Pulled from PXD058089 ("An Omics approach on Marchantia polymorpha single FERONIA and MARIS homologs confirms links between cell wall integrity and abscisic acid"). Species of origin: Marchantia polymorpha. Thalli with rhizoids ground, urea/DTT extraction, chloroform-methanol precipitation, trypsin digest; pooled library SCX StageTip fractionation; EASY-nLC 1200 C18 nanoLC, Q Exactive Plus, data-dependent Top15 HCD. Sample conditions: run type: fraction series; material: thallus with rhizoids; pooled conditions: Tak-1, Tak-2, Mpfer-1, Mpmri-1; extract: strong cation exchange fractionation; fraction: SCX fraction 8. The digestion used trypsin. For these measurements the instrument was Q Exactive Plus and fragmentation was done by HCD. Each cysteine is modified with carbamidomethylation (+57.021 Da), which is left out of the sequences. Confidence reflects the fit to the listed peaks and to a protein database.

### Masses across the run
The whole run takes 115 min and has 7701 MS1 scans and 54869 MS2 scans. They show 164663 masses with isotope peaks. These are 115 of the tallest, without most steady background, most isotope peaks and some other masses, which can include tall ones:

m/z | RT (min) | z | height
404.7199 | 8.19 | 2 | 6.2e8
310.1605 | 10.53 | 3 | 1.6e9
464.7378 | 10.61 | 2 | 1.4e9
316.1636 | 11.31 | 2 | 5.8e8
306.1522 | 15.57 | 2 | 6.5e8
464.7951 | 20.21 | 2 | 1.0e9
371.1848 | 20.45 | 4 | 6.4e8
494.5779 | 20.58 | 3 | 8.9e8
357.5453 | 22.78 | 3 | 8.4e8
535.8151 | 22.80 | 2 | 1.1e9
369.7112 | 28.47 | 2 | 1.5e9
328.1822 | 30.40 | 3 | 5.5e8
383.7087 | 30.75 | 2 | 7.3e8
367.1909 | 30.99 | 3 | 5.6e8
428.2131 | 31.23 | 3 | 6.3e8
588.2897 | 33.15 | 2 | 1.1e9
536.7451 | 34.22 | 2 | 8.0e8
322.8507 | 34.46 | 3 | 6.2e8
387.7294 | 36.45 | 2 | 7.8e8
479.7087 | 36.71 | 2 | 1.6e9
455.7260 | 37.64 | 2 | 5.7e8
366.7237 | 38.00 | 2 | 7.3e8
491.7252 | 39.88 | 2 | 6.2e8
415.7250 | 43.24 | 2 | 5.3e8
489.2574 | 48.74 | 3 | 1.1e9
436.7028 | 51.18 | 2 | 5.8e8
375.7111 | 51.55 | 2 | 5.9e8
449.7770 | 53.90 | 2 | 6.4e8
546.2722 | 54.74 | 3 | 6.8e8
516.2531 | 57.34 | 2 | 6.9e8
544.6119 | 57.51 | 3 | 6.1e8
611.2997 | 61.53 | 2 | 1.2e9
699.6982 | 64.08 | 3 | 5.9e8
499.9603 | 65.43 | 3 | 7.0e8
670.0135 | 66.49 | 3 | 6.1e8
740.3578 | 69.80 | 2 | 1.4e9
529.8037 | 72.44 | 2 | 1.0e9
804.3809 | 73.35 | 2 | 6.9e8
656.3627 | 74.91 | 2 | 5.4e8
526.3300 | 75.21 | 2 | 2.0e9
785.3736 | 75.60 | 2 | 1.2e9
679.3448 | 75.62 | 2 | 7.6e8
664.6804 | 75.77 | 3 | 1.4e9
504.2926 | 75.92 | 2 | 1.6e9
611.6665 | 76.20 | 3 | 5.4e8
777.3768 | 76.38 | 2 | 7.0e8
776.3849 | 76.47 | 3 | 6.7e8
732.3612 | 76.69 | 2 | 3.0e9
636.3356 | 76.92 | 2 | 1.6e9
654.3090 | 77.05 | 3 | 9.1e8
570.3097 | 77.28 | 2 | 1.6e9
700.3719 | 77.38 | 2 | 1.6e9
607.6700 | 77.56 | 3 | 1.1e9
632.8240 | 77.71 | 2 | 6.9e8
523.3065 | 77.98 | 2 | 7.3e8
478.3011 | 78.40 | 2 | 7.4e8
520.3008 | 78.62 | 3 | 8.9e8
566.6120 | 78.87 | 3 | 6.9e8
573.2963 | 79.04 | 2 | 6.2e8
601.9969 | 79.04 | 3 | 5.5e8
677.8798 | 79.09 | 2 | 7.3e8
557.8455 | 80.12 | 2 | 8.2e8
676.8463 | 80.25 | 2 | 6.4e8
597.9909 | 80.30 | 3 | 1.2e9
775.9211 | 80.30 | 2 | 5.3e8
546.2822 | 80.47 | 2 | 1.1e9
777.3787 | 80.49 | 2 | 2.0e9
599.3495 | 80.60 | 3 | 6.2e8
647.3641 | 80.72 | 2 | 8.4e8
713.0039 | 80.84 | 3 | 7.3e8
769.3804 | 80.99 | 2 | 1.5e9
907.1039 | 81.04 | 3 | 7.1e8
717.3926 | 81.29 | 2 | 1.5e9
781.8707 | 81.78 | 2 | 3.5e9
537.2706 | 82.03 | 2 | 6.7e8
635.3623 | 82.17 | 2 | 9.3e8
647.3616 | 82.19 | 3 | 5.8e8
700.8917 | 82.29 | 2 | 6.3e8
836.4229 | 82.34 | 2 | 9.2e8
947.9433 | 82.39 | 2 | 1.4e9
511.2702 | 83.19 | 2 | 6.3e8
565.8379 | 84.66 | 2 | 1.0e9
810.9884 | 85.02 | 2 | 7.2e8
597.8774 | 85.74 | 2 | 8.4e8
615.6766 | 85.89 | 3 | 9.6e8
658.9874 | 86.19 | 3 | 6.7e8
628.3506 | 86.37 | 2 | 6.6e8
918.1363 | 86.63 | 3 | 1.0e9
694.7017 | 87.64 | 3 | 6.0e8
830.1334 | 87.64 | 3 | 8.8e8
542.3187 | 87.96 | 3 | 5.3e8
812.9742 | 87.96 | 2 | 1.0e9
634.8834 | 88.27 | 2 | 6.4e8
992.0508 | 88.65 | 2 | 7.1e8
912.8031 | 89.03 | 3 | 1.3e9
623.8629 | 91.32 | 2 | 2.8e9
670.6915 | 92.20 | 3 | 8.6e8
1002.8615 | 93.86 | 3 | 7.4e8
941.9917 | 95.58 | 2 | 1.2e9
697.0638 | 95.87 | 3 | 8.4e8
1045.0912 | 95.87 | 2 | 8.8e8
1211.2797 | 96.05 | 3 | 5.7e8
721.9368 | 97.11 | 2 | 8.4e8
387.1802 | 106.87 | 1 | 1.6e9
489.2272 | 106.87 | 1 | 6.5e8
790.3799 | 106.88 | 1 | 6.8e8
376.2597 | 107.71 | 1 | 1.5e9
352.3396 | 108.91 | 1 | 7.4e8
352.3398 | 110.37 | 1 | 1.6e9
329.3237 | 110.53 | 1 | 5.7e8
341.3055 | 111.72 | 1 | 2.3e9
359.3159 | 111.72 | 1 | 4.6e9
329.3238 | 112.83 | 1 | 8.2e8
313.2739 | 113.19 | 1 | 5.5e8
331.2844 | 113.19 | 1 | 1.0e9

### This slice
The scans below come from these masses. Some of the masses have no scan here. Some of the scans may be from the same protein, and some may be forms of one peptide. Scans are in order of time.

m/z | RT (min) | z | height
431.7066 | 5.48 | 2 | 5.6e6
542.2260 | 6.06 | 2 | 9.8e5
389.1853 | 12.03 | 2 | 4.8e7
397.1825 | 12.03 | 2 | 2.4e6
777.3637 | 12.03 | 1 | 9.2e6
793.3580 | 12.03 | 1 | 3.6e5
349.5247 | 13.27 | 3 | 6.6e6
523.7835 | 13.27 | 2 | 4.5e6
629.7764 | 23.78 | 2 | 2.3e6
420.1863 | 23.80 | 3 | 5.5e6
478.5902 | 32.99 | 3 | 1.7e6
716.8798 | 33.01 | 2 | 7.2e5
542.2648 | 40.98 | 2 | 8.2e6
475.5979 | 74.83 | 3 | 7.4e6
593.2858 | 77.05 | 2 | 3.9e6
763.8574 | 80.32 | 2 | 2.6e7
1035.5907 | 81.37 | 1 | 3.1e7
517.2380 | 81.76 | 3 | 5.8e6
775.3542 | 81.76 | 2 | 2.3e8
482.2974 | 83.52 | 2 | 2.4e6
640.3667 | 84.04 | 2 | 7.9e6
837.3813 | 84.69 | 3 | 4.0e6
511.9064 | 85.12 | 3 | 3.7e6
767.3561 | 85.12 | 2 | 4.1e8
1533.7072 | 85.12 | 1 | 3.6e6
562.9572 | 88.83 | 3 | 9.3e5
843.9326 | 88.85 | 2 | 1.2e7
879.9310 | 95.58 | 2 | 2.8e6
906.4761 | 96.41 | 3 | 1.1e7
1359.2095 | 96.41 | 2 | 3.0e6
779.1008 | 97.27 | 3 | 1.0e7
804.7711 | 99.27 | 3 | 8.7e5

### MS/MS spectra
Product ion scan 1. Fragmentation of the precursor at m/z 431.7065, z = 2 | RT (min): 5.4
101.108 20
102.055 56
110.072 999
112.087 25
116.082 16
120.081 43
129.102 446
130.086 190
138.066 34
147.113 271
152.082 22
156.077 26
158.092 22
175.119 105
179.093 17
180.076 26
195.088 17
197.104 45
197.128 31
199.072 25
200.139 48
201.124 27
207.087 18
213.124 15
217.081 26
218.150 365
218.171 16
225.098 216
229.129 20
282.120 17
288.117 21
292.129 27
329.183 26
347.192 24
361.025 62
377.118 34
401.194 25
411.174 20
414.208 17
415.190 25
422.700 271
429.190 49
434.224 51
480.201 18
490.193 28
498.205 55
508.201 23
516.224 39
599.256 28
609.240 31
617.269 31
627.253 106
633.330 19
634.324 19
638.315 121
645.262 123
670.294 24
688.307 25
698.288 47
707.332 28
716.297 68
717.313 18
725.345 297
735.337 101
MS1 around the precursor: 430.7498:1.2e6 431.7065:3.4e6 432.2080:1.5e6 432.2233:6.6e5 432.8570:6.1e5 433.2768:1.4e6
Likeliest peptide: HSGFSEAK
Estimated confidence: 0.99
Identified fragments:
  147.11 y1
  218.15 y2
  347.19 y3
  434.22 y4
  638.32 y6
  725.35 y7
  225.10 b2
  282.12 b3
  429.19 b4
  516.22 b5
  645.26 b6
  716.30 b7
  129.10 y1-H2O
  130.09 y1-NH3
  200.14 y2-H2O
  201.12 y2-NH3
  329.18 y3-H2O
  707.33 y7-H2O
  207.09 b2-H2O
  411.17 b4-H2O
  498.21 b5-H2O
  627.25 b6-H2O
  698.29 b7-H2O
  197.10 a2
  401.19 a4
  617.27 a6
  688.31 a7
  422.70 precursor-H2O 2+
  199.07 int(SE-H2O)
  217.08 int(SE)
  288.12 int(SEA)
  292.13 int(SGF)
  101.11 K immonium
  102.06 E immonium
  110.07 H immonium
  120.08 F immonium

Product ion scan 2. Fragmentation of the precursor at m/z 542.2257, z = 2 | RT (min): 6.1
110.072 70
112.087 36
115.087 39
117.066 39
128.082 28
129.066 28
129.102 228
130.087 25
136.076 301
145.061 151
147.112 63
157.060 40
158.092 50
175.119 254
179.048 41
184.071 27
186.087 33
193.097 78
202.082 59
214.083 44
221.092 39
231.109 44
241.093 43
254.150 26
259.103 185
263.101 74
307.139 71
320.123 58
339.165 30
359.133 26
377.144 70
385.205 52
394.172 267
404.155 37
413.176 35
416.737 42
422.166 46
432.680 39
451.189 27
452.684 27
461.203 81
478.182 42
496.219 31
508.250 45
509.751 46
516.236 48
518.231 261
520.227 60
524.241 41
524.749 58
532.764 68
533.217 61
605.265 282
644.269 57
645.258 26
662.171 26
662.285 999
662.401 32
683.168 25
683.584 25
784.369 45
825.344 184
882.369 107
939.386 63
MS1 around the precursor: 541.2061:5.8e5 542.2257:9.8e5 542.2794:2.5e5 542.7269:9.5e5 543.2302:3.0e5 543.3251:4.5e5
Likeliest peptide: SGGGYGSGGGGDR
Estimated confidence: 0.99
Identified fragments:
  175.12 y1
  461.20 y5
  518.23 y6
  605.27 y7
  662.29 y8
  825.34 y9
  413.18 y9 2+
  882.37 y10
  939.39 y11
  145.06 b2
  202.08 b3
  259.10 b4
  422.17 b5
  158.09 y1-NH3
  644.27 y8-H2O
  645.26 y8-NH3
  432.68 y10-H2O 2+
  184.07 b3-H2O
  241.09 b4-H2O
  404.16 b5-H2O
  117.07 a2
  231.11 a4
  394.17 a5
  533.22 precursor-H2O 2+
  193.10 int(GY-CO)
  221.09 int(GY)
  112.09 R-NH3 immonium
  136.08 Y immonium

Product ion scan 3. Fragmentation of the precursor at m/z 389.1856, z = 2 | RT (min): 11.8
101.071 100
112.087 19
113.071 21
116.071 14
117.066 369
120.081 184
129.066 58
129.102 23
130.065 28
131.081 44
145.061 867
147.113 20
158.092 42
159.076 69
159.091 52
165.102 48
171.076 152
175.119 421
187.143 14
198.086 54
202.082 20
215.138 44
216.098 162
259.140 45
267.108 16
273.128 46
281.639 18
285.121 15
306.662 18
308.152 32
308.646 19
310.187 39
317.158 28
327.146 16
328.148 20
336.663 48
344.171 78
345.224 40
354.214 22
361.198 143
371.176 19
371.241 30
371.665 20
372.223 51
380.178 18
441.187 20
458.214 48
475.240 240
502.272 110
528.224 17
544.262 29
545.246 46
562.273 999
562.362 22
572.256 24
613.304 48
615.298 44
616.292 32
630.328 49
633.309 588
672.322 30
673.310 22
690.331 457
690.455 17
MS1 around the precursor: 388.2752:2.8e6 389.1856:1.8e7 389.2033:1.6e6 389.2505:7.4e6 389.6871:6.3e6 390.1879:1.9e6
Likeliest peptide: SGASNWR
Estimated confidence: 0.99
Identified fragments:
  175.12 y1
  361.20 y2
  475.24 y3
  562.27 y4
  281.64 y4 2+
  633.31 y5
  317.16 y5 2+
  690.33 y6
  145.06 b2
  216.10 b3
  158.09 y1-NH3
  344.17 y2-NH3
  458.21 y3-NH3
  544.26 y4-H2O
  545.25 y4-NH3
  273.13 y4-NH3 2+
  615.30 y5-H2O
  308.15 y5-H2O 2+
  308.65 y5-NH3 2+
  672.32 y6-H2O
  673.31 y6-NH3
  336.66 y6-H2O 2+
  198.09 b3-H2O
  285.12 b4-H2O
  117.07 a2
  380.18 precursor-H2O 2+
  101.07 int(GA-CO)
  129.07 int(GA)
  131.08 int(AS-CO)
  159.08 int(AS)
  202.08 int(SN)
  112.09 R-NH3 immonium
  159.09 W immonium

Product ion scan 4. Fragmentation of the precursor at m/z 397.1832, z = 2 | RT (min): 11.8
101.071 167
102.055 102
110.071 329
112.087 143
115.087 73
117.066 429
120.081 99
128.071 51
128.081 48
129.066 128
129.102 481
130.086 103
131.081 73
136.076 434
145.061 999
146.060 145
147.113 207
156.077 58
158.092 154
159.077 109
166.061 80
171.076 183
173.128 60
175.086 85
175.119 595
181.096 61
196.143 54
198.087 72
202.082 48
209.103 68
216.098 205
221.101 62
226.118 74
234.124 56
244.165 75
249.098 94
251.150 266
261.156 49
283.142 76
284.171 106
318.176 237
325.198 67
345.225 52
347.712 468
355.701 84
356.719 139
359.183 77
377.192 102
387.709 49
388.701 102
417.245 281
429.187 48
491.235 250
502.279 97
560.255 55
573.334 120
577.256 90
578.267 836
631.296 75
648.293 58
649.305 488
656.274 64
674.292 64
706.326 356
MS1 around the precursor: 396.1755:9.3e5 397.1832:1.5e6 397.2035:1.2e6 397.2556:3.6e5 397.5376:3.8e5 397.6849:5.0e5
Against scan 3, the neutral mass is about 16.00 Da heavier. The peaks in common include scan 3's b2, b3 and y1. Moved by the same mass: that scan's y2 to 377.19, y3 to 491.24, y4 to 578.27, y5 to 649.31, y6 to 706.33.
Likeliest peptide: SGASNW(ox)R
Estimated confidence: 0.90
Identified fragments:
  175.12 y1
  377.19 y2
  491.24 y3
  578.27 y4
  649.31 y5
  706.33 y6
  145.06 b2
  216.10 b3
  158.09 y1-NH3
  359.18 y2-H2O
  560.26 y4-H2O
  631.30 y5-H2O
  198.09 b3-H2O
  117.07 a2
  101.07 int(GA-CO)
  129.07 int(GA)
  131.08 int(AS-CO)
  159.08 int(AS)
  202.08 int(SN)
  112.09 R-NH3 immonium

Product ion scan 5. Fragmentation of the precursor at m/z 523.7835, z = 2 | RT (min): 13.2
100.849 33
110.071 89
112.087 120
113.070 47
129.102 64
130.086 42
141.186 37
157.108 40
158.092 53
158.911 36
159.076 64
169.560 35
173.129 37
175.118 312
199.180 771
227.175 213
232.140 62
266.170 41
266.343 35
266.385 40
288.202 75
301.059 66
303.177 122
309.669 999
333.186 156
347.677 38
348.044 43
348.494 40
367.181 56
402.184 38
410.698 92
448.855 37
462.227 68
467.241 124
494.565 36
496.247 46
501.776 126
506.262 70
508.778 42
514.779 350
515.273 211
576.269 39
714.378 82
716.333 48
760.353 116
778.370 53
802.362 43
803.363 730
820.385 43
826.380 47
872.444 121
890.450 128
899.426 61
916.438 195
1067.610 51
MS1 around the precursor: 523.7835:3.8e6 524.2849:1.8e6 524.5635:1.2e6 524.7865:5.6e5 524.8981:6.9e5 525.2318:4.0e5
Likeliest peptide: IISDRETGR
Estimated confidence: 0.99
Identified fragments:
  175.12 y1
  232.14 y2
  333.19 y3
  462.23 y4
  309.67 y5 2+
  367.18 y6 2+
  820.39 y7
  410.70 y7 2+
  467.24 y8 2+
  227.18 b2
  714.38 b6
  872.44 b8
  157.11 y1-H2O
  158.09 y1-NH3
  716.33 y6-NH3
  803.36 y7-NH3
  402.18 y7-NH3 2+
  916.44 y8-NH3
  199.18 a2
  514.78 precursor-H2O 2+
  515.27 precursor-NH3 2+
  159.08 int(TG)
  112.09 R-NH3 immonium

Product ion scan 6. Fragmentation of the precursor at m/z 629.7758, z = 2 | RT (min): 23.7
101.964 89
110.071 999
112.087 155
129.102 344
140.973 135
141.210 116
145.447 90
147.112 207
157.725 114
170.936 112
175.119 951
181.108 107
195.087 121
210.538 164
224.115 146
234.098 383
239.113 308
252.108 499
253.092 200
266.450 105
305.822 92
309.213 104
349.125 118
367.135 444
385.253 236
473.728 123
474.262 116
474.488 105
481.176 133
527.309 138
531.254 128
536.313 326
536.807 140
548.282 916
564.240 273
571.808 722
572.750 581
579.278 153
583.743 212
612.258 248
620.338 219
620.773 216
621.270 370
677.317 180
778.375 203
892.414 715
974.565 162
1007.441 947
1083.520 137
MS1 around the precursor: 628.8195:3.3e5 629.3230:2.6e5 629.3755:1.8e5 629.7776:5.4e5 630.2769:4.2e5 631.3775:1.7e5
Likeliest peptide: GGHDNTEPFER
Estimated confidence: 0.99
Identified fragments:
  175.12 y1
  548.28 y4
  677.32 y5
  778.38 y6
  892.41 y7
  1007.44 y8
  572.75 y9 2+
  252.11 b3
  367.14 b4
  481.18 b5
  531.25 y4-NH3
  564.24 y9-NH3 2+
  234.10 b3-H2O
  349.13 b4-H2O
  224.12 a3
  620.77 precursor-H2O 2+
  195.09 int(GH)
  253.09 int(HD)
  110.07 H immonium
  112.09 R-NH3 immonium

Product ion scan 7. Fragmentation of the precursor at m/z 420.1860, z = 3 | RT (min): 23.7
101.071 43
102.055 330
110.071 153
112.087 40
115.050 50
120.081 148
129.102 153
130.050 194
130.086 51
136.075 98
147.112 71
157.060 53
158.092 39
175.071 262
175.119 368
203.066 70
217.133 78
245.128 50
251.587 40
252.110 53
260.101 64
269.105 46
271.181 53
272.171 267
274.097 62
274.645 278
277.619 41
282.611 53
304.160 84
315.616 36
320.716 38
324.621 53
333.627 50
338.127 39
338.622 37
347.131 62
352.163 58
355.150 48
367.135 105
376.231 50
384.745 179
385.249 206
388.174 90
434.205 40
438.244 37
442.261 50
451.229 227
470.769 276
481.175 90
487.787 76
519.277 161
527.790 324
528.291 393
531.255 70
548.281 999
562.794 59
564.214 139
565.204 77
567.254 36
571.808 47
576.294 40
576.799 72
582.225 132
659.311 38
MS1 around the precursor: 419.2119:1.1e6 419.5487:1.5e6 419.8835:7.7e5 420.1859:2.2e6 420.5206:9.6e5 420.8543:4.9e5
The same neutral mass as scan 6, in a different charge state and at about the same time. Recurring here: scan 6's b3, b4, b5, y1 and y4.
Likeliest peptide: GGHDNTEPFER
Estimated confidence: 0.99
Identified fragments:
  175.12 y1
  304.16 y2
  451.23 y3
  548.28 y4
  274.65 y4 2+
  115.05 b2
  252.11 b3
  367.14 b4
  481.18 b5
  582.23 b6
  158.09 y1-NH3
  434.21 y3-NH3
  531.26 y4-NH3
  659.31 y5-H2O
  564.21 b6-H2O
  565.20 b6-NH3
  282.61 b6-H2O 2+
  347.13 b7-H2O 2+
  217.13 int(PF-CO)
  245.13 int(PF)
  102.06 E immonium
  110.07 H immonium
  112.09 R-NH3 immonium
  120.08 F immonium

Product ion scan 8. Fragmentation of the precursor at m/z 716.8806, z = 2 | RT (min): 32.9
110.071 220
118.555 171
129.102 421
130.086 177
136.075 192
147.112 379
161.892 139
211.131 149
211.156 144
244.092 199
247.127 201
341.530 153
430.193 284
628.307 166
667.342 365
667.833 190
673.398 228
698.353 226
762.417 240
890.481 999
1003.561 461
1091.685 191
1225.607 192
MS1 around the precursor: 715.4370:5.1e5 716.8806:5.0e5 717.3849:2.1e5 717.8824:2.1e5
Likeliest peptide: VSNELGAGRPYAAK
Estimated confidence: 0.90
Identified fragments:
  147.11 y1
  762.42 y7
  890.48 y9
  1003.56 y10
  667.34 y13 2+
  430.19 b4
  129.10 y1-H2O
  130.09 y1-NH3
  244.09 int(NE)
  136.08 Y immonium

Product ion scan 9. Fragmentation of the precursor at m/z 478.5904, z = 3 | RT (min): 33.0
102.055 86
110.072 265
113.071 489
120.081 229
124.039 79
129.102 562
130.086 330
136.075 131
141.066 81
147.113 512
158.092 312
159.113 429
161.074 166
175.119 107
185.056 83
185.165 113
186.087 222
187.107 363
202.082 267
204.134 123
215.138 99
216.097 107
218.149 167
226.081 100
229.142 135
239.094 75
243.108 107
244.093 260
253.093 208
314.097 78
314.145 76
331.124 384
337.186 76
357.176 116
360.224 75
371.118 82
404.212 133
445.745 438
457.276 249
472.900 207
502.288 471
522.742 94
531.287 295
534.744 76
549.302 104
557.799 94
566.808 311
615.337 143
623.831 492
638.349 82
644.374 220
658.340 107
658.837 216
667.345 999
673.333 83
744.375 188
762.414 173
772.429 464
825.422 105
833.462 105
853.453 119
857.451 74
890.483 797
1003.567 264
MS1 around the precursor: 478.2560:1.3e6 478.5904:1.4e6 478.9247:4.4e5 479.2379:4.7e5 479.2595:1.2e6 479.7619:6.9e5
Likeliest peptide: VSNELGAGRPYAAK via the M+1 peak
Estimated confidence: 0.99
Identified fragments:
  147.11 y1
  218.15 y2
  549.30 y5
  833.46 y8
  890.48 y9
  445.75 y9 2+
  1003.57 y10
  502.29 y10 2+
  566.81 y11 2+
  623.83 y12 2+
  667.35 y13 2+
  187.11 b2
  129.10 y1-H2O
  130.09 y1-NH3
  557.80 y11-H2O 2+
  658.34 y13-H2O 2+
  658.84 y13-NH3 2+
  159.11 a2
  186.09 int(GAG)
  202.08 int(SN)
  216.10 int(NE-CO)
  226.08 int(NE-H2O)
  244.09 int(NE)
  331.12 int(SNE)
  357.18 int(NEL)
  102.06 E immonium
  136.08 Y immonium

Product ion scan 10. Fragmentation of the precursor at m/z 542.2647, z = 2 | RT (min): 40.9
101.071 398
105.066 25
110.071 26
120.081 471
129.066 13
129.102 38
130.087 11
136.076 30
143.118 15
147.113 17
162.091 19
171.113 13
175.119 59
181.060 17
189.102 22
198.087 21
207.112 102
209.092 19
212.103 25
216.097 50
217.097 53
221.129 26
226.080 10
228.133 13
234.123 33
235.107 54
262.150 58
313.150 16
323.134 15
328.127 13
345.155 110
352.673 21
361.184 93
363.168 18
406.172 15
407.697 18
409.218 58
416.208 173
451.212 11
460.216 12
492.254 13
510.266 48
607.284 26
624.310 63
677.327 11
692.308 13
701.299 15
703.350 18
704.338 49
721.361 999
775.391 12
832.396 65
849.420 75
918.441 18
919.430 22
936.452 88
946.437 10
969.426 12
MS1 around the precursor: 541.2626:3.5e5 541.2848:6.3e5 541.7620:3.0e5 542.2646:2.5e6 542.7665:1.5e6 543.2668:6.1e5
Likeliest peptide: FSQPNTFSR
Estimated confidence: 0.99
Identified fragments:
  175.12 y1
  262.15 y2
  409.22 y3
  510.27 y4
  624.31 y5
  721.36 y6
  361.18 y6 2+
  849.42 y7
  936.45 y8
  235.11 b2
  363.17 b3
  460.22 b4
  492.25 y4-H2O
  607.28 y5-NH3
  703.35 y6-H2O
  704.34 y6-NH3
  352.67 y6-NH3 2+
  832.40 y7-NH3
  416.21 y7-H2O 2+
  918.44 y8-H2O
  919.43 y8-NH3
  217.10 b2-H2O
  345.16 b3-H2O
  207.11 a2
  198.09 int(SQ-H2O)
  212.10 int(PN)
  216.10 int(SQ)
  313.15 int(SQP)
  101.07 Q immonium
  120.08 F immonium

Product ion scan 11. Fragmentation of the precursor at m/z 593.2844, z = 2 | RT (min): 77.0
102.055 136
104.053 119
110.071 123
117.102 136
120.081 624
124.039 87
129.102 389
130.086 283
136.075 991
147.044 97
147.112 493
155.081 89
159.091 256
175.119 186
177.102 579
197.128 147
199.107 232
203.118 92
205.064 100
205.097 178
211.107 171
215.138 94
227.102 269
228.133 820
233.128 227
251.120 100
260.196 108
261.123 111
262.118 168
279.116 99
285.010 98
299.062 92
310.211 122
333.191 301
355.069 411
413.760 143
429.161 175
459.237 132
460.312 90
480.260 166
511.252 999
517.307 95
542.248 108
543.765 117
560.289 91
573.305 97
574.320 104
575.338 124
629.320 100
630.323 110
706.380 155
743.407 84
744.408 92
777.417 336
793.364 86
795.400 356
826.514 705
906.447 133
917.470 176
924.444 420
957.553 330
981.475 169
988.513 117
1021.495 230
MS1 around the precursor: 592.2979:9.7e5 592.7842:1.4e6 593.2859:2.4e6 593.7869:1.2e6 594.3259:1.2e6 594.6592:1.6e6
Likeliest peptide: GFGM(ox)AMDSLIK
Estimated confidence: 0.99
Identified fragments:
  147.11 y1
  260.20 y2
  460.31 y4
  575.34 y5
  706.38 y6
  777.42 y7
  924.44 y8
  981.48 y9
  205.10 b2
  262.12 b3
  129.10 y1-H2O
  130.09 y1-NH3
  906.45 y8-H2O
  917.47 y9-CH4SO
  177.10 a2
  104.05 M immonium
  120.08 F immonium

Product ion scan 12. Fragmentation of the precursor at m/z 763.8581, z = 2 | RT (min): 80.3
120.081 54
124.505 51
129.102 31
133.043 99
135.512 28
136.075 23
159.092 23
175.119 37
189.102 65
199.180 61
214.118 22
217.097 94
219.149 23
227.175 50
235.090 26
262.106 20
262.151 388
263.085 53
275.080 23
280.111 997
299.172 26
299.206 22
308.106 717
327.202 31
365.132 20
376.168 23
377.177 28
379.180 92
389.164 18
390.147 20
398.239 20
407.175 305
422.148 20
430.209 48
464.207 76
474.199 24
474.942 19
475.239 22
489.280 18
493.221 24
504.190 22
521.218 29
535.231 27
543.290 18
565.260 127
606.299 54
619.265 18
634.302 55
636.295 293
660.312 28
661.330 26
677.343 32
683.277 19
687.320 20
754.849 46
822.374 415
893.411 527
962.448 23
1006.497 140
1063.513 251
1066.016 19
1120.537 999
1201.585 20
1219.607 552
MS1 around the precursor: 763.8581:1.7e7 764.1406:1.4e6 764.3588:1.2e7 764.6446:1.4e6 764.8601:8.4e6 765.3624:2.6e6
Likeliest peptide: CFVGGLAWATSDSR
Estimated confidence: 0.99
Identified fragments:
  175.12 y1
  262.15 y2
  377.18 y3
  464.21 y4
  565.26 y5
  636.30 y6
  822.37 y7
  893.41 y8
  1006.50 y9
  1120.54 y11
  1219.61 y12
  308.11 b2
  407.18 b3
  521.22 b5
  634.30 b6
  962.45 b9
  619.27 y6-NH3
  1201.59 y12-H2O
  389.16 b3-H2O
  133.04 a1
  280.11 a2
  379.18 a3
  493.22 a5
  754.85 precursor-H2O 2+
  214.12 int(VGG)
  299.17 int(GGLA)
  327.20 int(VGGL)
  430.21 int(AWAT)
  120.08 F immonium
  159.09 W immonium

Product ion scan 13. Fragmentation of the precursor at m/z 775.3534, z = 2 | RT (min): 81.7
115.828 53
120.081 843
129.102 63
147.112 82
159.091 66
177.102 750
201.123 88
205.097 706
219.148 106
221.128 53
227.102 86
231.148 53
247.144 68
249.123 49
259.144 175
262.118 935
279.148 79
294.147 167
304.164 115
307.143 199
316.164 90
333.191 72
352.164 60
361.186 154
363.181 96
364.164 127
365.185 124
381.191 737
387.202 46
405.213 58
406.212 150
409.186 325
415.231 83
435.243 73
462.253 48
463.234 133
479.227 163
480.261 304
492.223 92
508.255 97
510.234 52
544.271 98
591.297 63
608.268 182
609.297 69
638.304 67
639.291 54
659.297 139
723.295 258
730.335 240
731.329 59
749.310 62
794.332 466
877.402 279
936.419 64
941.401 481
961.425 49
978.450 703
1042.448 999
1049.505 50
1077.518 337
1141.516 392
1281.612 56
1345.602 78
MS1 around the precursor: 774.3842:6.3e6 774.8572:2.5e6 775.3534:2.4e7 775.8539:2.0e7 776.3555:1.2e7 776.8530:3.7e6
Likeliest peptide: GFGFVTFADENAM(ox)K
Estimated confidence: 0.99
Identified fragments:
  147.11 y1
  294.15 y2
  365.19 y3
  479.23 y4
  608.27 y5
  723.30 y6
  794.33 y7
  941.40 y8
  1042.45 y9
  1141.52 y10
  1345.60 y12
  205.10 b2
  262.12 b3
  409.19 b4
  508.26 b5
  609.30 b6
  129.10 y1-H2O
  415.23 y4-CH4SO
  544.27 y5-CH4SO
  659.30 y6-CH4SO
  730.34 y7-CH4SO
  877.40 y8-CH4SO
  978.45 y9-CH4SO
  1077.52 y10-CH4SO
  1281.61 y12-CH4SO
  591.30 b6-H2O
  177.10 a2
  381.19 a4
  480.26 a5
  201.12 int(VT)
  219.15 int(FV-CO)
  221.13 int(TF-CO)
  247.14 int(FV)
  249.12 int(TF)
  304.16 int(GFV)
  352.16 int(FGF)
  405.21 int(GFVT)
  120.08 F immonium

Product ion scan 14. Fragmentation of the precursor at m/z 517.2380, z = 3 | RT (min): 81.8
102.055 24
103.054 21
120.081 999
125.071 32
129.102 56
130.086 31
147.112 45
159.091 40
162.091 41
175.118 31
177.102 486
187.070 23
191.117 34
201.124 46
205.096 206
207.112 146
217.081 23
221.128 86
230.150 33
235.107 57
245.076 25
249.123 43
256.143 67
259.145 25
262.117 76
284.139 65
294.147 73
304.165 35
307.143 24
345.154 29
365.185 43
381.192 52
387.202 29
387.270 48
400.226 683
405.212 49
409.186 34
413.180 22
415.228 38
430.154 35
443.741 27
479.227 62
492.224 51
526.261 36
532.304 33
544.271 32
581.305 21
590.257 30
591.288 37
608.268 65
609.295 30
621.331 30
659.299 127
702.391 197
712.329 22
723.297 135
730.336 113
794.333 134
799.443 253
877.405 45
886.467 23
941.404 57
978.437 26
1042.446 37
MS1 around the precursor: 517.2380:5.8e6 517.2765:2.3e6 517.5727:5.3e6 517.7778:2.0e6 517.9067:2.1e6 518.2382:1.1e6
The same neutral mass as scan 13, at another charge and at about the same time. Shared peaks include scan 13's y2, y3, y4, y5, y6, y7, y8 and y9.
Likeliest peptide: GFGFVTFADENAM(ox)K
Estimated confidence: 0.99
Identified fragments:
  147.11 y1
  294.15 y2
  365.19 y3
  479.23 y4
  608.27 y5
  723.30 y6
  794.33 y7
  941.40 y8
  1042.45 y9
  205.10 b2
  262.12 b3
  409.19 b4
  609.30 b6
  129.10 y1-H2O
  130.09 y1-NH3
  230.15 y2-CH4SO
  415.23 y4-CH4SO
  544.27 y5-CH4SO
  590.26 y5-H2O
  659.30 y6-CH4SO
  730.34 y7-CH4SO
  877.41 y8-CH4SO
  591.29 b6-H2O
  177.10 a2
  381.19 a4
  581.31 a6
  187.07 int(AD)
  201.12 int(VT)
  217.08 int(DE-CO)
  221.13 int(TF-CO)
  245.08 int(DE)
  249.12 int(TF)
  304.17 int(GFV)
  405.21 int(GFVT)
  430.15 int(ADEN)
  102.06 E immonium
  120.08 F immonium

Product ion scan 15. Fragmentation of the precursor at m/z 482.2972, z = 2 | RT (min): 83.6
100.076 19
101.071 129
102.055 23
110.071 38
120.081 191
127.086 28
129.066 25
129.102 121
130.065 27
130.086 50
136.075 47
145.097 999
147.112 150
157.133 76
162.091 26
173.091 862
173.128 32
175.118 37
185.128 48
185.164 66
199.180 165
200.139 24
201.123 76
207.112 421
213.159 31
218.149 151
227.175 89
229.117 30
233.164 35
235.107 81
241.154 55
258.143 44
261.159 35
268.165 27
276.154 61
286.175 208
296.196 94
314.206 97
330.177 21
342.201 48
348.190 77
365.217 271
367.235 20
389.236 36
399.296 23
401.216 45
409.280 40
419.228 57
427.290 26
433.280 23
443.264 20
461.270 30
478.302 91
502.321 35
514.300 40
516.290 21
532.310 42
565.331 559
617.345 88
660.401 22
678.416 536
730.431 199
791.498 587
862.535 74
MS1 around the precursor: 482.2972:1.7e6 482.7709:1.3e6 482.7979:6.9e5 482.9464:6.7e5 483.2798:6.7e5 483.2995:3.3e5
Likeliest peptide: TALLSIFAK
Estimated confidence: 0.99
Identified fragments:
  147.11 y1
  218.15 y2
  365.22 y3
  478.30 y4
  565.33 y5
  678.42 y6
  791.50 y7
  862.54 y8
  173.09 b2
  286.18 b3
  129.10 y1-H2O
  130.09 y1-NH3
  200.14 y2-H2O
  201.12 y2-NH3
  348.19 y3-NH3
  461.27 y4-NH3
  660.40 y6-H2O
  268.17 b3-H2O
  145.10 a2
  157.13 int(AL-CO)
  185.13 int(AL)
  199.18 int(LL-CO)
  227.18 int(LL)
  233.16 int(IF-CO)
  261.16 int(IF)
  296.20 int(LLS-H2O)
  314.21 int(LLS)
  419.23 int(SIFA)
  427.29 int(LLSI)
  120.08 F immonium

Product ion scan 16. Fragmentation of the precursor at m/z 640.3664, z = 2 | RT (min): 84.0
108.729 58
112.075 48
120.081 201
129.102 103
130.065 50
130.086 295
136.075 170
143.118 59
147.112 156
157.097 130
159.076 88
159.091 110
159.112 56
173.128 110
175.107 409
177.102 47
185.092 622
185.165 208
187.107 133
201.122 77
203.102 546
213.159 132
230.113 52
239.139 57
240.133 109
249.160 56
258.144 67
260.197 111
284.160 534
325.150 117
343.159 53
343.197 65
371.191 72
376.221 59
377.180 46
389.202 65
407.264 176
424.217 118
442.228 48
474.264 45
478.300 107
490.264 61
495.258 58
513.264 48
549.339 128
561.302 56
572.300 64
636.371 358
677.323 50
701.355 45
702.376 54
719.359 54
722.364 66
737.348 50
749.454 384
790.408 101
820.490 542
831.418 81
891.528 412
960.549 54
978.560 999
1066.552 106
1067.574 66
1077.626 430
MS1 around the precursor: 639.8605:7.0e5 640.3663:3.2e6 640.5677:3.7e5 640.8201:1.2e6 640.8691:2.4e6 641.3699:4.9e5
Likeliest peptide: TTVSAALSAAFLK
Estimated confidence: 0.99
Identified fragments:
  147.11 y1
  260.20 y2
  407.26 y3
  478.30 y4
  549.34 y5
  636.37 y6
  749.45 y7
  820.49 y8
  891.53 y9
  978.56 y10
  1077.63 y11
  203.10 b2
  389.20 b4
  129.10 y1-H2O
  130.09 y1-NH3
  960.55 y10-H2O
  185.09 b2-H2O
  284.16 b3-H2O
  371.19 b4-H2O
  442.23 b5-H2O
  513.26 b6-H2O
  175.11 a2
  159.08 int(SA)
  159.11 int(VS-CO)
  173.13 int(TV-CO)
  187.11 int(VS)
  201.12 int(TV)
  230.11 int(SAA)
  240.13 int(VSA-H2O)
  258.14 int(VSA)
  343.20 int(SAAL)
  377.18 int(SAAF)
  120.08 F immonium

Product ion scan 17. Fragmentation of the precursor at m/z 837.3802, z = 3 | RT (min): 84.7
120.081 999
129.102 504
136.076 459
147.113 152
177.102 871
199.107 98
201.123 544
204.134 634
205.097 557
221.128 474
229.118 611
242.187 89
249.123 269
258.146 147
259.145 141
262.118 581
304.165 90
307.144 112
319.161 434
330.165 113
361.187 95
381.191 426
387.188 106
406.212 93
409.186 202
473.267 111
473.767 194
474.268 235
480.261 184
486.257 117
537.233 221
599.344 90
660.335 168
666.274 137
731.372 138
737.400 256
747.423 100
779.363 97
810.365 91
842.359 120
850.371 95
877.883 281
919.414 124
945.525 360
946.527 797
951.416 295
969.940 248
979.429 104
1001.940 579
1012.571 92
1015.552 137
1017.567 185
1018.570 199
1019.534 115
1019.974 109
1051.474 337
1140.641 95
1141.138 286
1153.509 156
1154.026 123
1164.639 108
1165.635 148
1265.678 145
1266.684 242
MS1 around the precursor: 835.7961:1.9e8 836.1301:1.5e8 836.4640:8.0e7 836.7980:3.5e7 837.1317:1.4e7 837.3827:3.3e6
Against scan 13, this peptide measures about 960.43 Da heavier. The peaks in common include that scan's b2, b3, b4 and y1.
Likeliest peptide: GFGFVTFADENAM(ox)KEAIESMN(deam)GK
Estimated confidence: 0.99
Identified fragments:
  147.11 y1
  204.13 y2
  319.16 y3
  537.23 y5
  666.27 y6
  779.36 y7
  842.36 y15 2+
  877.88 y16 2+
  951.42 y17 2+
  1001.94 y18 2+
  1051.47 y19 2+
  1153.51 y21 2+
  205.10 b2
  262.12 b3
  409.19 b4
  129.10 y1-H2O
  810.37 y15-CH4SO 2+
  919.41 y17-CH4SO 2+
  969.94 y18-CH4SO 2+
  177.10 a2
  381.19 a4
  201.12 int(VT)
  221.13 int(TF-CO)
  249.12 int(TF)
  258.15 int(KE)
  304.17 int(GFV)
  330.17 int(IES)
  120.08 F immonium

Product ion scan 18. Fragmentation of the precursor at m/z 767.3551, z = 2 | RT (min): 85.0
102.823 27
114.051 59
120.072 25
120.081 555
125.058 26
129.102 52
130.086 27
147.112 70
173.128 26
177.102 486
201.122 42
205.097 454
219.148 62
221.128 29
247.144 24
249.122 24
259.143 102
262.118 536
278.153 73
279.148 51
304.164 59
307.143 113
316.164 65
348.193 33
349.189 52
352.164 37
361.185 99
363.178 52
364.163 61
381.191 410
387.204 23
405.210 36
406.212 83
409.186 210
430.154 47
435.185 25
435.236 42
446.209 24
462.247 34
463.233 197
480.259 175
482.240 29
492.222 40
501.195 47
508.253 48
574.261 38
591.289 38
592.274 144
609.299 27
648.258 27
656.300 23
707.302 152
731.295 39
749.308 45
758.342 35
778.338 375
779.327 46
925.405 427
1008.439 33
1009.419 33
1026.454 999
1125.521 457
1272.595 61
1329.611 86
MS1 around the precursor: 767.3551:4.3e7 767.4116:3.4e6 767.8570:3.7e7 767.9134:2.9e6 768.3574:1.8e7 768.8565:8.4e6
Relative to scan 14, this peptide measures about 16.00 Da lighter. The peaks in common include that scan's b2, b3, b4, b6 and y1. Moved by the same mass: that scan's y2 to 278.15, y3 to 349.19, y4 to 463.23, y5 to 592.27, y6 to 707.30.
Likeliest peptide: GFGFVTFADENAMK
Estimated confidence: 0.99
Identified fragments:
  147.11 y1
  278.15 y2
  349.19 y3
  463.23 y4
  592.27 y5
  707.30 y6
  778.34 y7
  925.41 y8
  1026.45 y9
  1125.52 y10
  1272.60 y11
  1329.61 y12
  205.10 b2
  262.12 b3
  409.19 b4
  508.25 b5
  609.30 b6
  129.10 y1-H2O
  130.09 y1-NH3
  446.21 y4-NH3
  574.26 y5-H2O
  1008.44 y9-H2O
  1009.42 y9-NH3
  656.30 y12-H2O 2+
  591.29 b6-H2O
  177.10 a2
  381.19 a4
  480.26 a5
  758.34 precursor-H2O 2+
  173.13 int(VT-CO)
  201.12 int(VT)
  219.15 int(FV-CO)
  221.13 int(TF-CO)
  247.14 int(FV)
  249.12 int(TF)
  304.16 int(GFV)
  348.19 int(FVT)
  352.16 int(FGF)
  405.21 int(GFVT)
  430.15 int(ADEN)
  435.19 int(TFAD)
  120.08 F immonium

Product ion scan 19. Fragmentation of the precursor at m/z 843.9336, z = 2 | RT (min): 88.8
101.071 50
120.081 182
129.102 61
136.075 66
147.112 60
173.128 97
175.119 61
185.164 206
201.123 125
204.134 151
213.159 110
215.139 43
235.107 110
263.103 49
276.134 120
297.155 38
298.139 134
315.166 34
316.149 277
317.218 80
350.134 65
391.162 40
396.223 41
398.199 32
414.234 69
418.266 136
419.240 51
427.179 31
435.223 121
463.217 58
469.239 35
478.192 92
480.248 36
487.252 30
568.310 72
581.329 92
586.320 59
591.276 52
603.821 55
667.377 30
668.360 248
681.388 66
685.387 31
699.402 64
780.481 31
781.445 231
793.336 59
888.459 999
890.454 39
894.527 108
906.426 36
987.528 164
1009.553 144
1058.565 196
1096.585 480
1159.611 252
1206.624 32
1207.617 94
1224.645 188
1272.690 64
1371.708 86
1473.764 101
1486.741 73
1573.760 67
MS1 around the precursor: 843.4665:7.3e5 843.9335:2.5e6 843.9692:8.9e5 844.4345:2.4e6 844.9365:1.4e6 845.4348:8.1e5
Likeliest peptide: ISDFQSDILSYTLGK
Estimated confidence: 0.99
Identified fragments:
  147.11 y1
  204.13 y2
  317.22 y3
  418.27 y4
  581.33 y5
  668.36 y6
  781.45 y7
  894.53 y8
  1009.55 y9
  1096.59 y10
  1224.65 y11
  1371.71 y12
  1486.74 y13
  1573.76 y14
  201.12 b2
  316.15 b3
  463.22 b4
  591.28 b5
  793.34 b7
  906.43 b8
  129.10 y1-H2O
  1206.62 y11-H2O
  1207.62 y11-NH3
  603.82 y11-H2O 2+
  298.14 b3-H2O
  173.13 a2
  435.22 a4
  215.14 int(TL)
  235.11 int(DF-CO)
  263.10 int(DF)
  276.13 int(FQ)
  350.13 int(SDF)
  391.16 int(DFQ)
  478.19 int(SDFQ)
  101.07 Q immonium
  120.08 F immonium
  136.08 Y immonium

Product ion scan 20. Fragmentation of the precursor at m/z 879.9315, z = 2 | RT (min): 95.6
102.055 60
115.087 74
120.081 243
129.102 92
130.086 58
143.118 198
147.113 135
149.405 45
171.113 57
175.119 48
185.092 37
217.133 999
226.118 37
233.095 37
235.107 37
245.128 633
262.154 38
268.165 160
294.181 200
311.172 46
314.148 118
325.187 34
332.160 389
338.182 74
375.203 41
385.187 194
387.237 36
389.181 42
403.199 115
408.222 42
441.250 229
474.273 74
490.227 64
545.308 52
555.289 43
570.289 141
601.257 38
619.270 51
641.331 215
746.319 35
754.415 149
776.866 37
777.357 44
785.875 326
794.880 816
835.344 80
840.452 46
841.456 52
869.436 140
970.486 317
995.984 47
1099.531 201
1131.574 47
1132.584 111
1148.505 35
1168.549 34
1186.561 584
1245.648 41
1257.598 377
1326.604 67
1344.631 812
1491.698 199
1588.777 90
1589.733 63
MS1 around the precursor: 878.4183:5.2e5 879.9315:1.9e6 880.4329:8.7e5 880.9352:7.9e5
Likeliest peptide: GLPFSASETDIAEFFK
Estimated confidence: 0.99
Identified fragments:
  147.11 y1
  294.18 y2
  441.25 y3
  570.29 y4
  641.33 y5
  754.42 y6
  869.44 y7
  970.49 y8
  1099.53 y9
  1186.56 y10
  1257.60 y11
  1344.63 y12
  1491.70 y13
  794.88 y14 2+
  171.11 b2
  268.17 b3
  129.10 y1-H2O
  130.09 y1-NH3
  1168.55 y10-H2O
  785.88 y14-H2O 2+
  555.29 b6-H2O
  143.12 a2
  217.13 int(PF-CO)
  235.11 int(FS)
  245.13 int(PF)
  314.15 int(PFS-H2O)
  332.16 int(PFS)
  403.20 int(PFSA)
  490.23 int(PFSAS)
  619.27 int(PFSASE)
  102.06 E immonium
  120.08 F immonium

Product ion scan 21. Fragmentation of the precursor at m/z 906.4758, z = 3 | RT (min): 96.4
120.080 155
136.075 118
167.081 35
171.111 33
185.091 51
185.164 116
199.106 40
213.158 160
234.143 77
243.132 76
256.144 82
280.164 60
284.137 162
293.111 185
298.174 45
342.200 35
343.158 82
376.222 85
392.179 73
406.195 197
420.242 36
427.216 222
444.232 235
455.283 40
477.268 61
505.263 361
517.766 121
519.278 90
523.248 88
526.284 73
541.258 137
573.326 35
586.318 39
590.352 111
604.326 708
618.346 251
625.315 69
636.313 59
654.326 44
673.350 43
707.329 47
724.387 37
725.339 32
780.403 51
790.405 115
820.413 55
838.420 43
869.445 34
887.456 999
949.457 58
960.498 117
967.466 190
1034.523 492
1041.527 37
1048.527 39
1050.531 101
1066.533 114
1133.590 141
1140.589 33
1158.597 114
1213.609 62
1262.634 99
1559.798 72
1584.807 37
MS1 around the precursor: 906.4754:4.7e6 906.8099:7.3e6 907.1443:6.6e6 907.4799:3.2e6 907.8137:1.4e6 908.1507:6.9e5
Likeliest peptide: LVYELPTGSPTPSLEVFPWPSSVSK
Estimated confidence: 0.99
Identified fragments:
  234.14 y2
  420.24 y4
  604.33 y6
  790.41 y7
  887.46 y8
  444.23 y8 2+
  1034.52 y9
  517.77 y9 2+
  1133.59 y10
  1262.63 y11
  1559.80 y14
  780.40 y14 2+
  1050.53 y20 2+
  213.16 b2
  376.22 b3
  505.26 b4
  618.35 b5
  960.50 b9
  1158.60 b11
  1584.81 b15
  586.32 y6-H2O
  869.45 y8-H2O
  1041.53 y20-H2O 2+
  1140.59 b11-H2O
  185.16 a2
  477.27 a4
  590.35 a5
  167.08 int(SP-H2O)
  171.11 int(PT-CO)
  185.09 int(SP)
  199.11 int(PT)
  243.13 int(EL)
  256.14 int(PW-CO)
  280.16 int(PSL-H2O)
  284.14 int(PW)
  293.11 int(YE)
  298.17 int(PSL)
  342.20 int(LEV)
  343.16 int(PTGS)
  392.18 int(VYE)
  406.20 int(YEL)
  427.22 int(PSLE)
  526.28 int(PSLEV)
  541.26 int(PTGSPT)
  625.32 int(PTPSLE)
  673.35 int(PSLEVF)
  120.08 F immonium
  136.08 Y immonium

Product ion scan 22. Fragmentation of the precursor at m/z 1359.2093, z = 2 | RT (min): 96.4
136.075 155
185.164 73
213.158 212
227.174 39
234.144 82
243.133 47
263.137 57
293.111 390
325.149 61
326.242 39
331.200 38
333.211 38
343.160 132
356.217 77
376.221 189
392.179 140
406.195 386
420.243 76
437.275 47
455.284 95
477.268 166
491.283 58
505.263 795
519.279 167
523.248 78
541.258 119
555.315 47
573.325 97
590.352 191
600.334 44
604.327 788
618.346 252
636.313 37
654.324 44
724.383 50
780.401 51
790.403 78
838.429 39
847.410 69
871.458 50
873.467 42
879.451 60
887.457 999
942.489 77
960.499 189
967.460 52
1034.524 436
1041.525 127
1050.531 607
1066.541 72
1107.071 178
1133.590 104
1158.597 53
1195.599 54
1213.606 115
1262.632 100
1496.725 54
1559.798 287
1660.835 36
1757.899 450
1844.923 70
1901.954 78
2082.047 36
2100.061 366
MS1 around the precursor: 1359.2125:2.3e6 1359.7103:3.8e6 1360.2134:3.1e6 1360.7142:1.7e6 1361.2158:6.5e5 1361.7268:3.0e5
The same neutral mass as scan 21, at another charge and at about the same time. Shared peaks include that scan's y7, y8, y9, y10, y11, y14, y14 2+ and y20 2+.
Likeliest peptide: LVYELPTGSPTPSLEVFPWPSSVSK
Estimated confidence: 0.99
Identified fragments:
  234.14 y2
  333.21 y3
  420.24 y4
  604.33 y6
  790.40 y7
  887.46 y8
  1034.52 y9
  1133.59 y10
  1262.63 y11
  1559.80 y14
  780.40 y14 2+
  1660.84 y15
  1757.90 y16
  879.45 y16 2+
  1844.92 y17
  1901.95 y18
  2100.06 y20
  1050.53 y20 2+
  1107.07 y21 2+
  213.16 b2
  376.22 b3
  505.26 b4
  618.35 b5
  873.47 b8
  960.50 b9
  1158.60 b11
  2082.05 y20-H2O
  1041.53 y20-H2O 2+
  600.33 b5-H2O
  942.49 b9-H2O
  185.16 a2
  477.27 a4
  590.35 a5
  243.13 int(EL)
  263.14 int(VY)
  293.11 int(YE)
  343.16 int(PTGS)
  392.18 int(VYE)
  406.20 int(YEL)
  541.26 int(PTGSPT)
  654.32 int(PWPSSV)
  136.08 Y immonium

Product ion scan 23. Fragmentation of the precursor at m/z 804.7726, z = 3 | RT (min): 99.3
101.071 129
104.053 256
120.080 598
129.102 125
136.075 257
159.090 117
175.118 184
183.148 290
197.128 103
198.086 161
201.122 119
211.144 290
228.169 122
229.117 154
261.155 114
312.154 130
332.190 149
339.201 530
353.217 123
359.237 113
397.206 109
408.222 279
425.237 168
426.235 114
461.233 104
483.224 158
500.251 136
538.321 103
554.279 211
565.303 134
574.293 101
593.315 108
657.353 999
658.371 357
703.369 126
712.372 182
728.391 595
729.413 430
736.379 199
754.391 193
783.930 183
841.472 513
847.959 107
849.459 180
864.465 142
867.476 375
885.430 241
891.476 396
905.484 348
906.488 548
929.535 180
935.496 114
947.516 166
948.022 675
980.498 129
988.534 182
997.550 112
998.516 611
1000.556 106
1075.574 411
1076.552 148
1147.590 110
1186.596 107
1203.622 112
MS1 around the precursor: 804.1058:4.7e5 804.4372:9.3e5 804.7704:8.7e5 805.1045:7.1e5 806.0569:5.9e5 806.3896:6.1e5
Likeliest peptide: IPVDLESIMPLQSFLAPVEANK via the M+1 peak
Estimated confidence: 0.99
Identified fragments:
  261.16 y2
  332.19 y3
  461.23 y4
  657.35 y6
  728.39 y7
  841.47 y8
  988.53 y9
  1075.57 y10
  1203.62 y11
  211.14 b2
  425.24 b4
  538.32 b5
  754.39 b7
  867.48 b8
  998.52 b9
  129.10 y1-H2O
  1186.60 y11-NH3
  593.32 y11-H2O 2+
  736.38 b7-H2O
  849.46 b8-H2O
  980.50 b9-H2O
  183.15 a2
  197.13 int(PV)
  201.12 int(SI)
  229.12 int(DL)
  312.15 int(PVD)
  339.20 int(PLQ)
  397.21 int(APVE)
  426.24 int(PLQS)
  554.28 int(PVDLE)
  101.07 Q immonium
  104.05 M immonium
  120.08 F immonium

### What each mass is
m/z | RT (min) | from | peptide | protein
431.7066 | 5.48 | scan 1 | HSGFSEAK | Phthiocerol/phthiodiolone dimycocerosyl transferase C-terminal domain-containing protein (A0A176W3S9)
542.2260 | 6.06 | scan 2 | SGGGYGSGGGGDR | RRM domain-containing protein (A0A176VUT7)
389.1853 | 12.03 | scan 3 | SGASNWR | RRM domain-containing protein (A0A176VUT7)
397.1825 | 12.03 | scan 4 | SGASNW(ox)R | RRM domain-containing protein (A0A176VUT7)
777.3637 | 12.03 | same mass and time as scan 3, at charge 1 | SGASNWR | RRM domain-containing protein (A0A176VUT7)
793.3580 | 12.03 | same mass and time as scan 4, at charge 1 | SGASNW(ox)R | RRM domain-containing protein (A0A176VUT7)
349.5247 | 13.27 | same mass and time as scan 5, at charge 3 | IISDRETGR | RRM domain-containing protein (A0A176VUT7)
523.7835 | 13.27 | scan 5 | IISDRETGR | RRM domain-containing protein (A0A176VUT7)
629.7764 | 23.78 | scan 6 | GGHDNTEPFER | Sec23/Sec24 trunk domain-containing protein (A0A176VYY2)
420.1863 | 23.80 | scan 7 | GGHDNTEPFER | Sec23/Sec24 trunk domain-containing protein (A0A176VYY2)
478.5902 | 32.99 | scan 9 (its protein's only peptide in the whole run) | VSNELGAGRPYAAK via the M+1 peak | Protein DETOXIFICATION (A0A176WKX0) (rests on one peptide)
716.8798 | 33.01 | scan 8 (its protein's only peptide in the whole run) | VSNELGAGRPYAAK | Protein DETOXIFICATION (A0A176WKX0) (rests on one peptide)
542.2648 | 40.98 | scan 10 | FSQPNTFSR | Sec23/Sec24 trunk domain-containing protein (A0A176VYY2)
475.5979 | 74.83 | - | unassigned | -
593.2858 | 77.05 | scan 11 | GFGM(ox)AMDSLIK | Sec23/Sec24 trunk domain-containing protein (A0A176VYY2)
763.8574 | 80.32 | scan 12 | CFVGGLAWATSDSR | RRM domain-containing protein (A0A176VUT7)
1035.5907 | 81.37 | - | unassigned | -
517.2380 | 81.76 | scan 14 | GFGFVTFADENAM(ox)K | RRM domain-containing protein (A0A176VUT7)
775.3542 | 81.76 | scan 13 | GFGFVTFADENAM(ox)K | RRM domain-containing protein (A0A176VUT7)
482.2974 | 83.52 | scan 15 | TALLSIFAK | Phthiocerol/phthiodiolone dimycocerosyl transferase C-terminal domain-containing protein (A0A176W3S9)
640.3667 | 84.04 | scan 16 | TTVSAALSAAFLK | Phthiocerol/phthiodiolone dimycocerosyl transferase C-terminal domain-containing protein (A0A176W3S9)
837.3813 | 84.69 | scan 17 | GFGFVTFADENAM(ox)KEAIESMN(deam)GK | RRM domain-containing protein (A0A176VUT7)
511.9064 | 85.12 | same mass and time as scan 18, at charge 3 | GFGFVTFADENAMK | RRM domain-containing protein (A0A176VUT7)
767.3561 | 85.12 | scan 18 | GFGFVTFADENAMK | RRM domain-containing protein (A0A176VUT7)
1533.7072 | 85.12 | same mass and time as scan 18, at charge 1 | GFGFVTFADENAMK | RRM domain-containing protein (A0A176VUT7)
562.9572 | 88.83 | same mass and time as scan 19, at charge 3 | ISDFQSDILSYTLGK | Phthiocerol/phthiodiolone dimycocerosyl transferase C-terminal domain-containing protein (A0A176W3S9)
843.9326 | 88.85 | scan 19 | ISDFQSDILSYTLGK | Phthiocerol/phthiodiolone dimycocerosyl transferase C-terminal domain-containing protein (A0A176W3S9)
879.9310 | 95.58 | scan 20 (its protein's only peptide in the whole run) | GLPFSASETDIAEFFK | RRM domain-containing protein (A0AAF6AYQ5) (rests on one peptide)
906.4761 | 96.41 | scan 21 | LVYELPTGSPTPSLEVFPWPSSVSK | Phthiocerol/phthiodiolone dimycocerosyl transferase C-terminal domain-containing protein (A0A176W3S9)
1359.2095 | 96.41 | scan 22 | LVYELPTGSPTPSLEVFPWPSSVSK | Phthiocerol/phthiodiolone dimycocerosyl transferase C-terminal domain-containing protein (A0A176W3S9)
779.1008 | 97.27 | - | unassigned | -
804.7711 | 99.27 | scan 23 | IPVDLESIMPLQSFLAPVEANK via the M+1 peak | Sec23/Sec24 trunk domain-containing protein (A0A176VYY2)

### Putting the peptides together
- Scans 1, 15, 16, 19, 21 and 22: 5 peptides of Phthiocerol/phthiodiolone dimycocerosyl transferase C-terminal domain-containing protein (AXG93_1080s1000, A0A176W3S9). These scans cover residues 67-91, 234-256, 271-283 and 386-394 of its 469 residues.
- Scans 2, 3, 4, 5, 12, 13, 14, 17 and 18: 6 peptides of RRM domain-containing protein (AXG93_2415s1390, A0A176VUT7). These scans cover residues 47-60, 76-84, 87-109, 162-174 and 206-212 of its 221 residues.
- Scans 6, 7, 10, 11 and 23: 4 peptides of Sec23/Sec24 trunk domain-containing protein (AXG93_4601s1180, A0A176VYY2). These scans cover residues 193-214, 249-259, 559-567 and 710-720 of its 755 residues.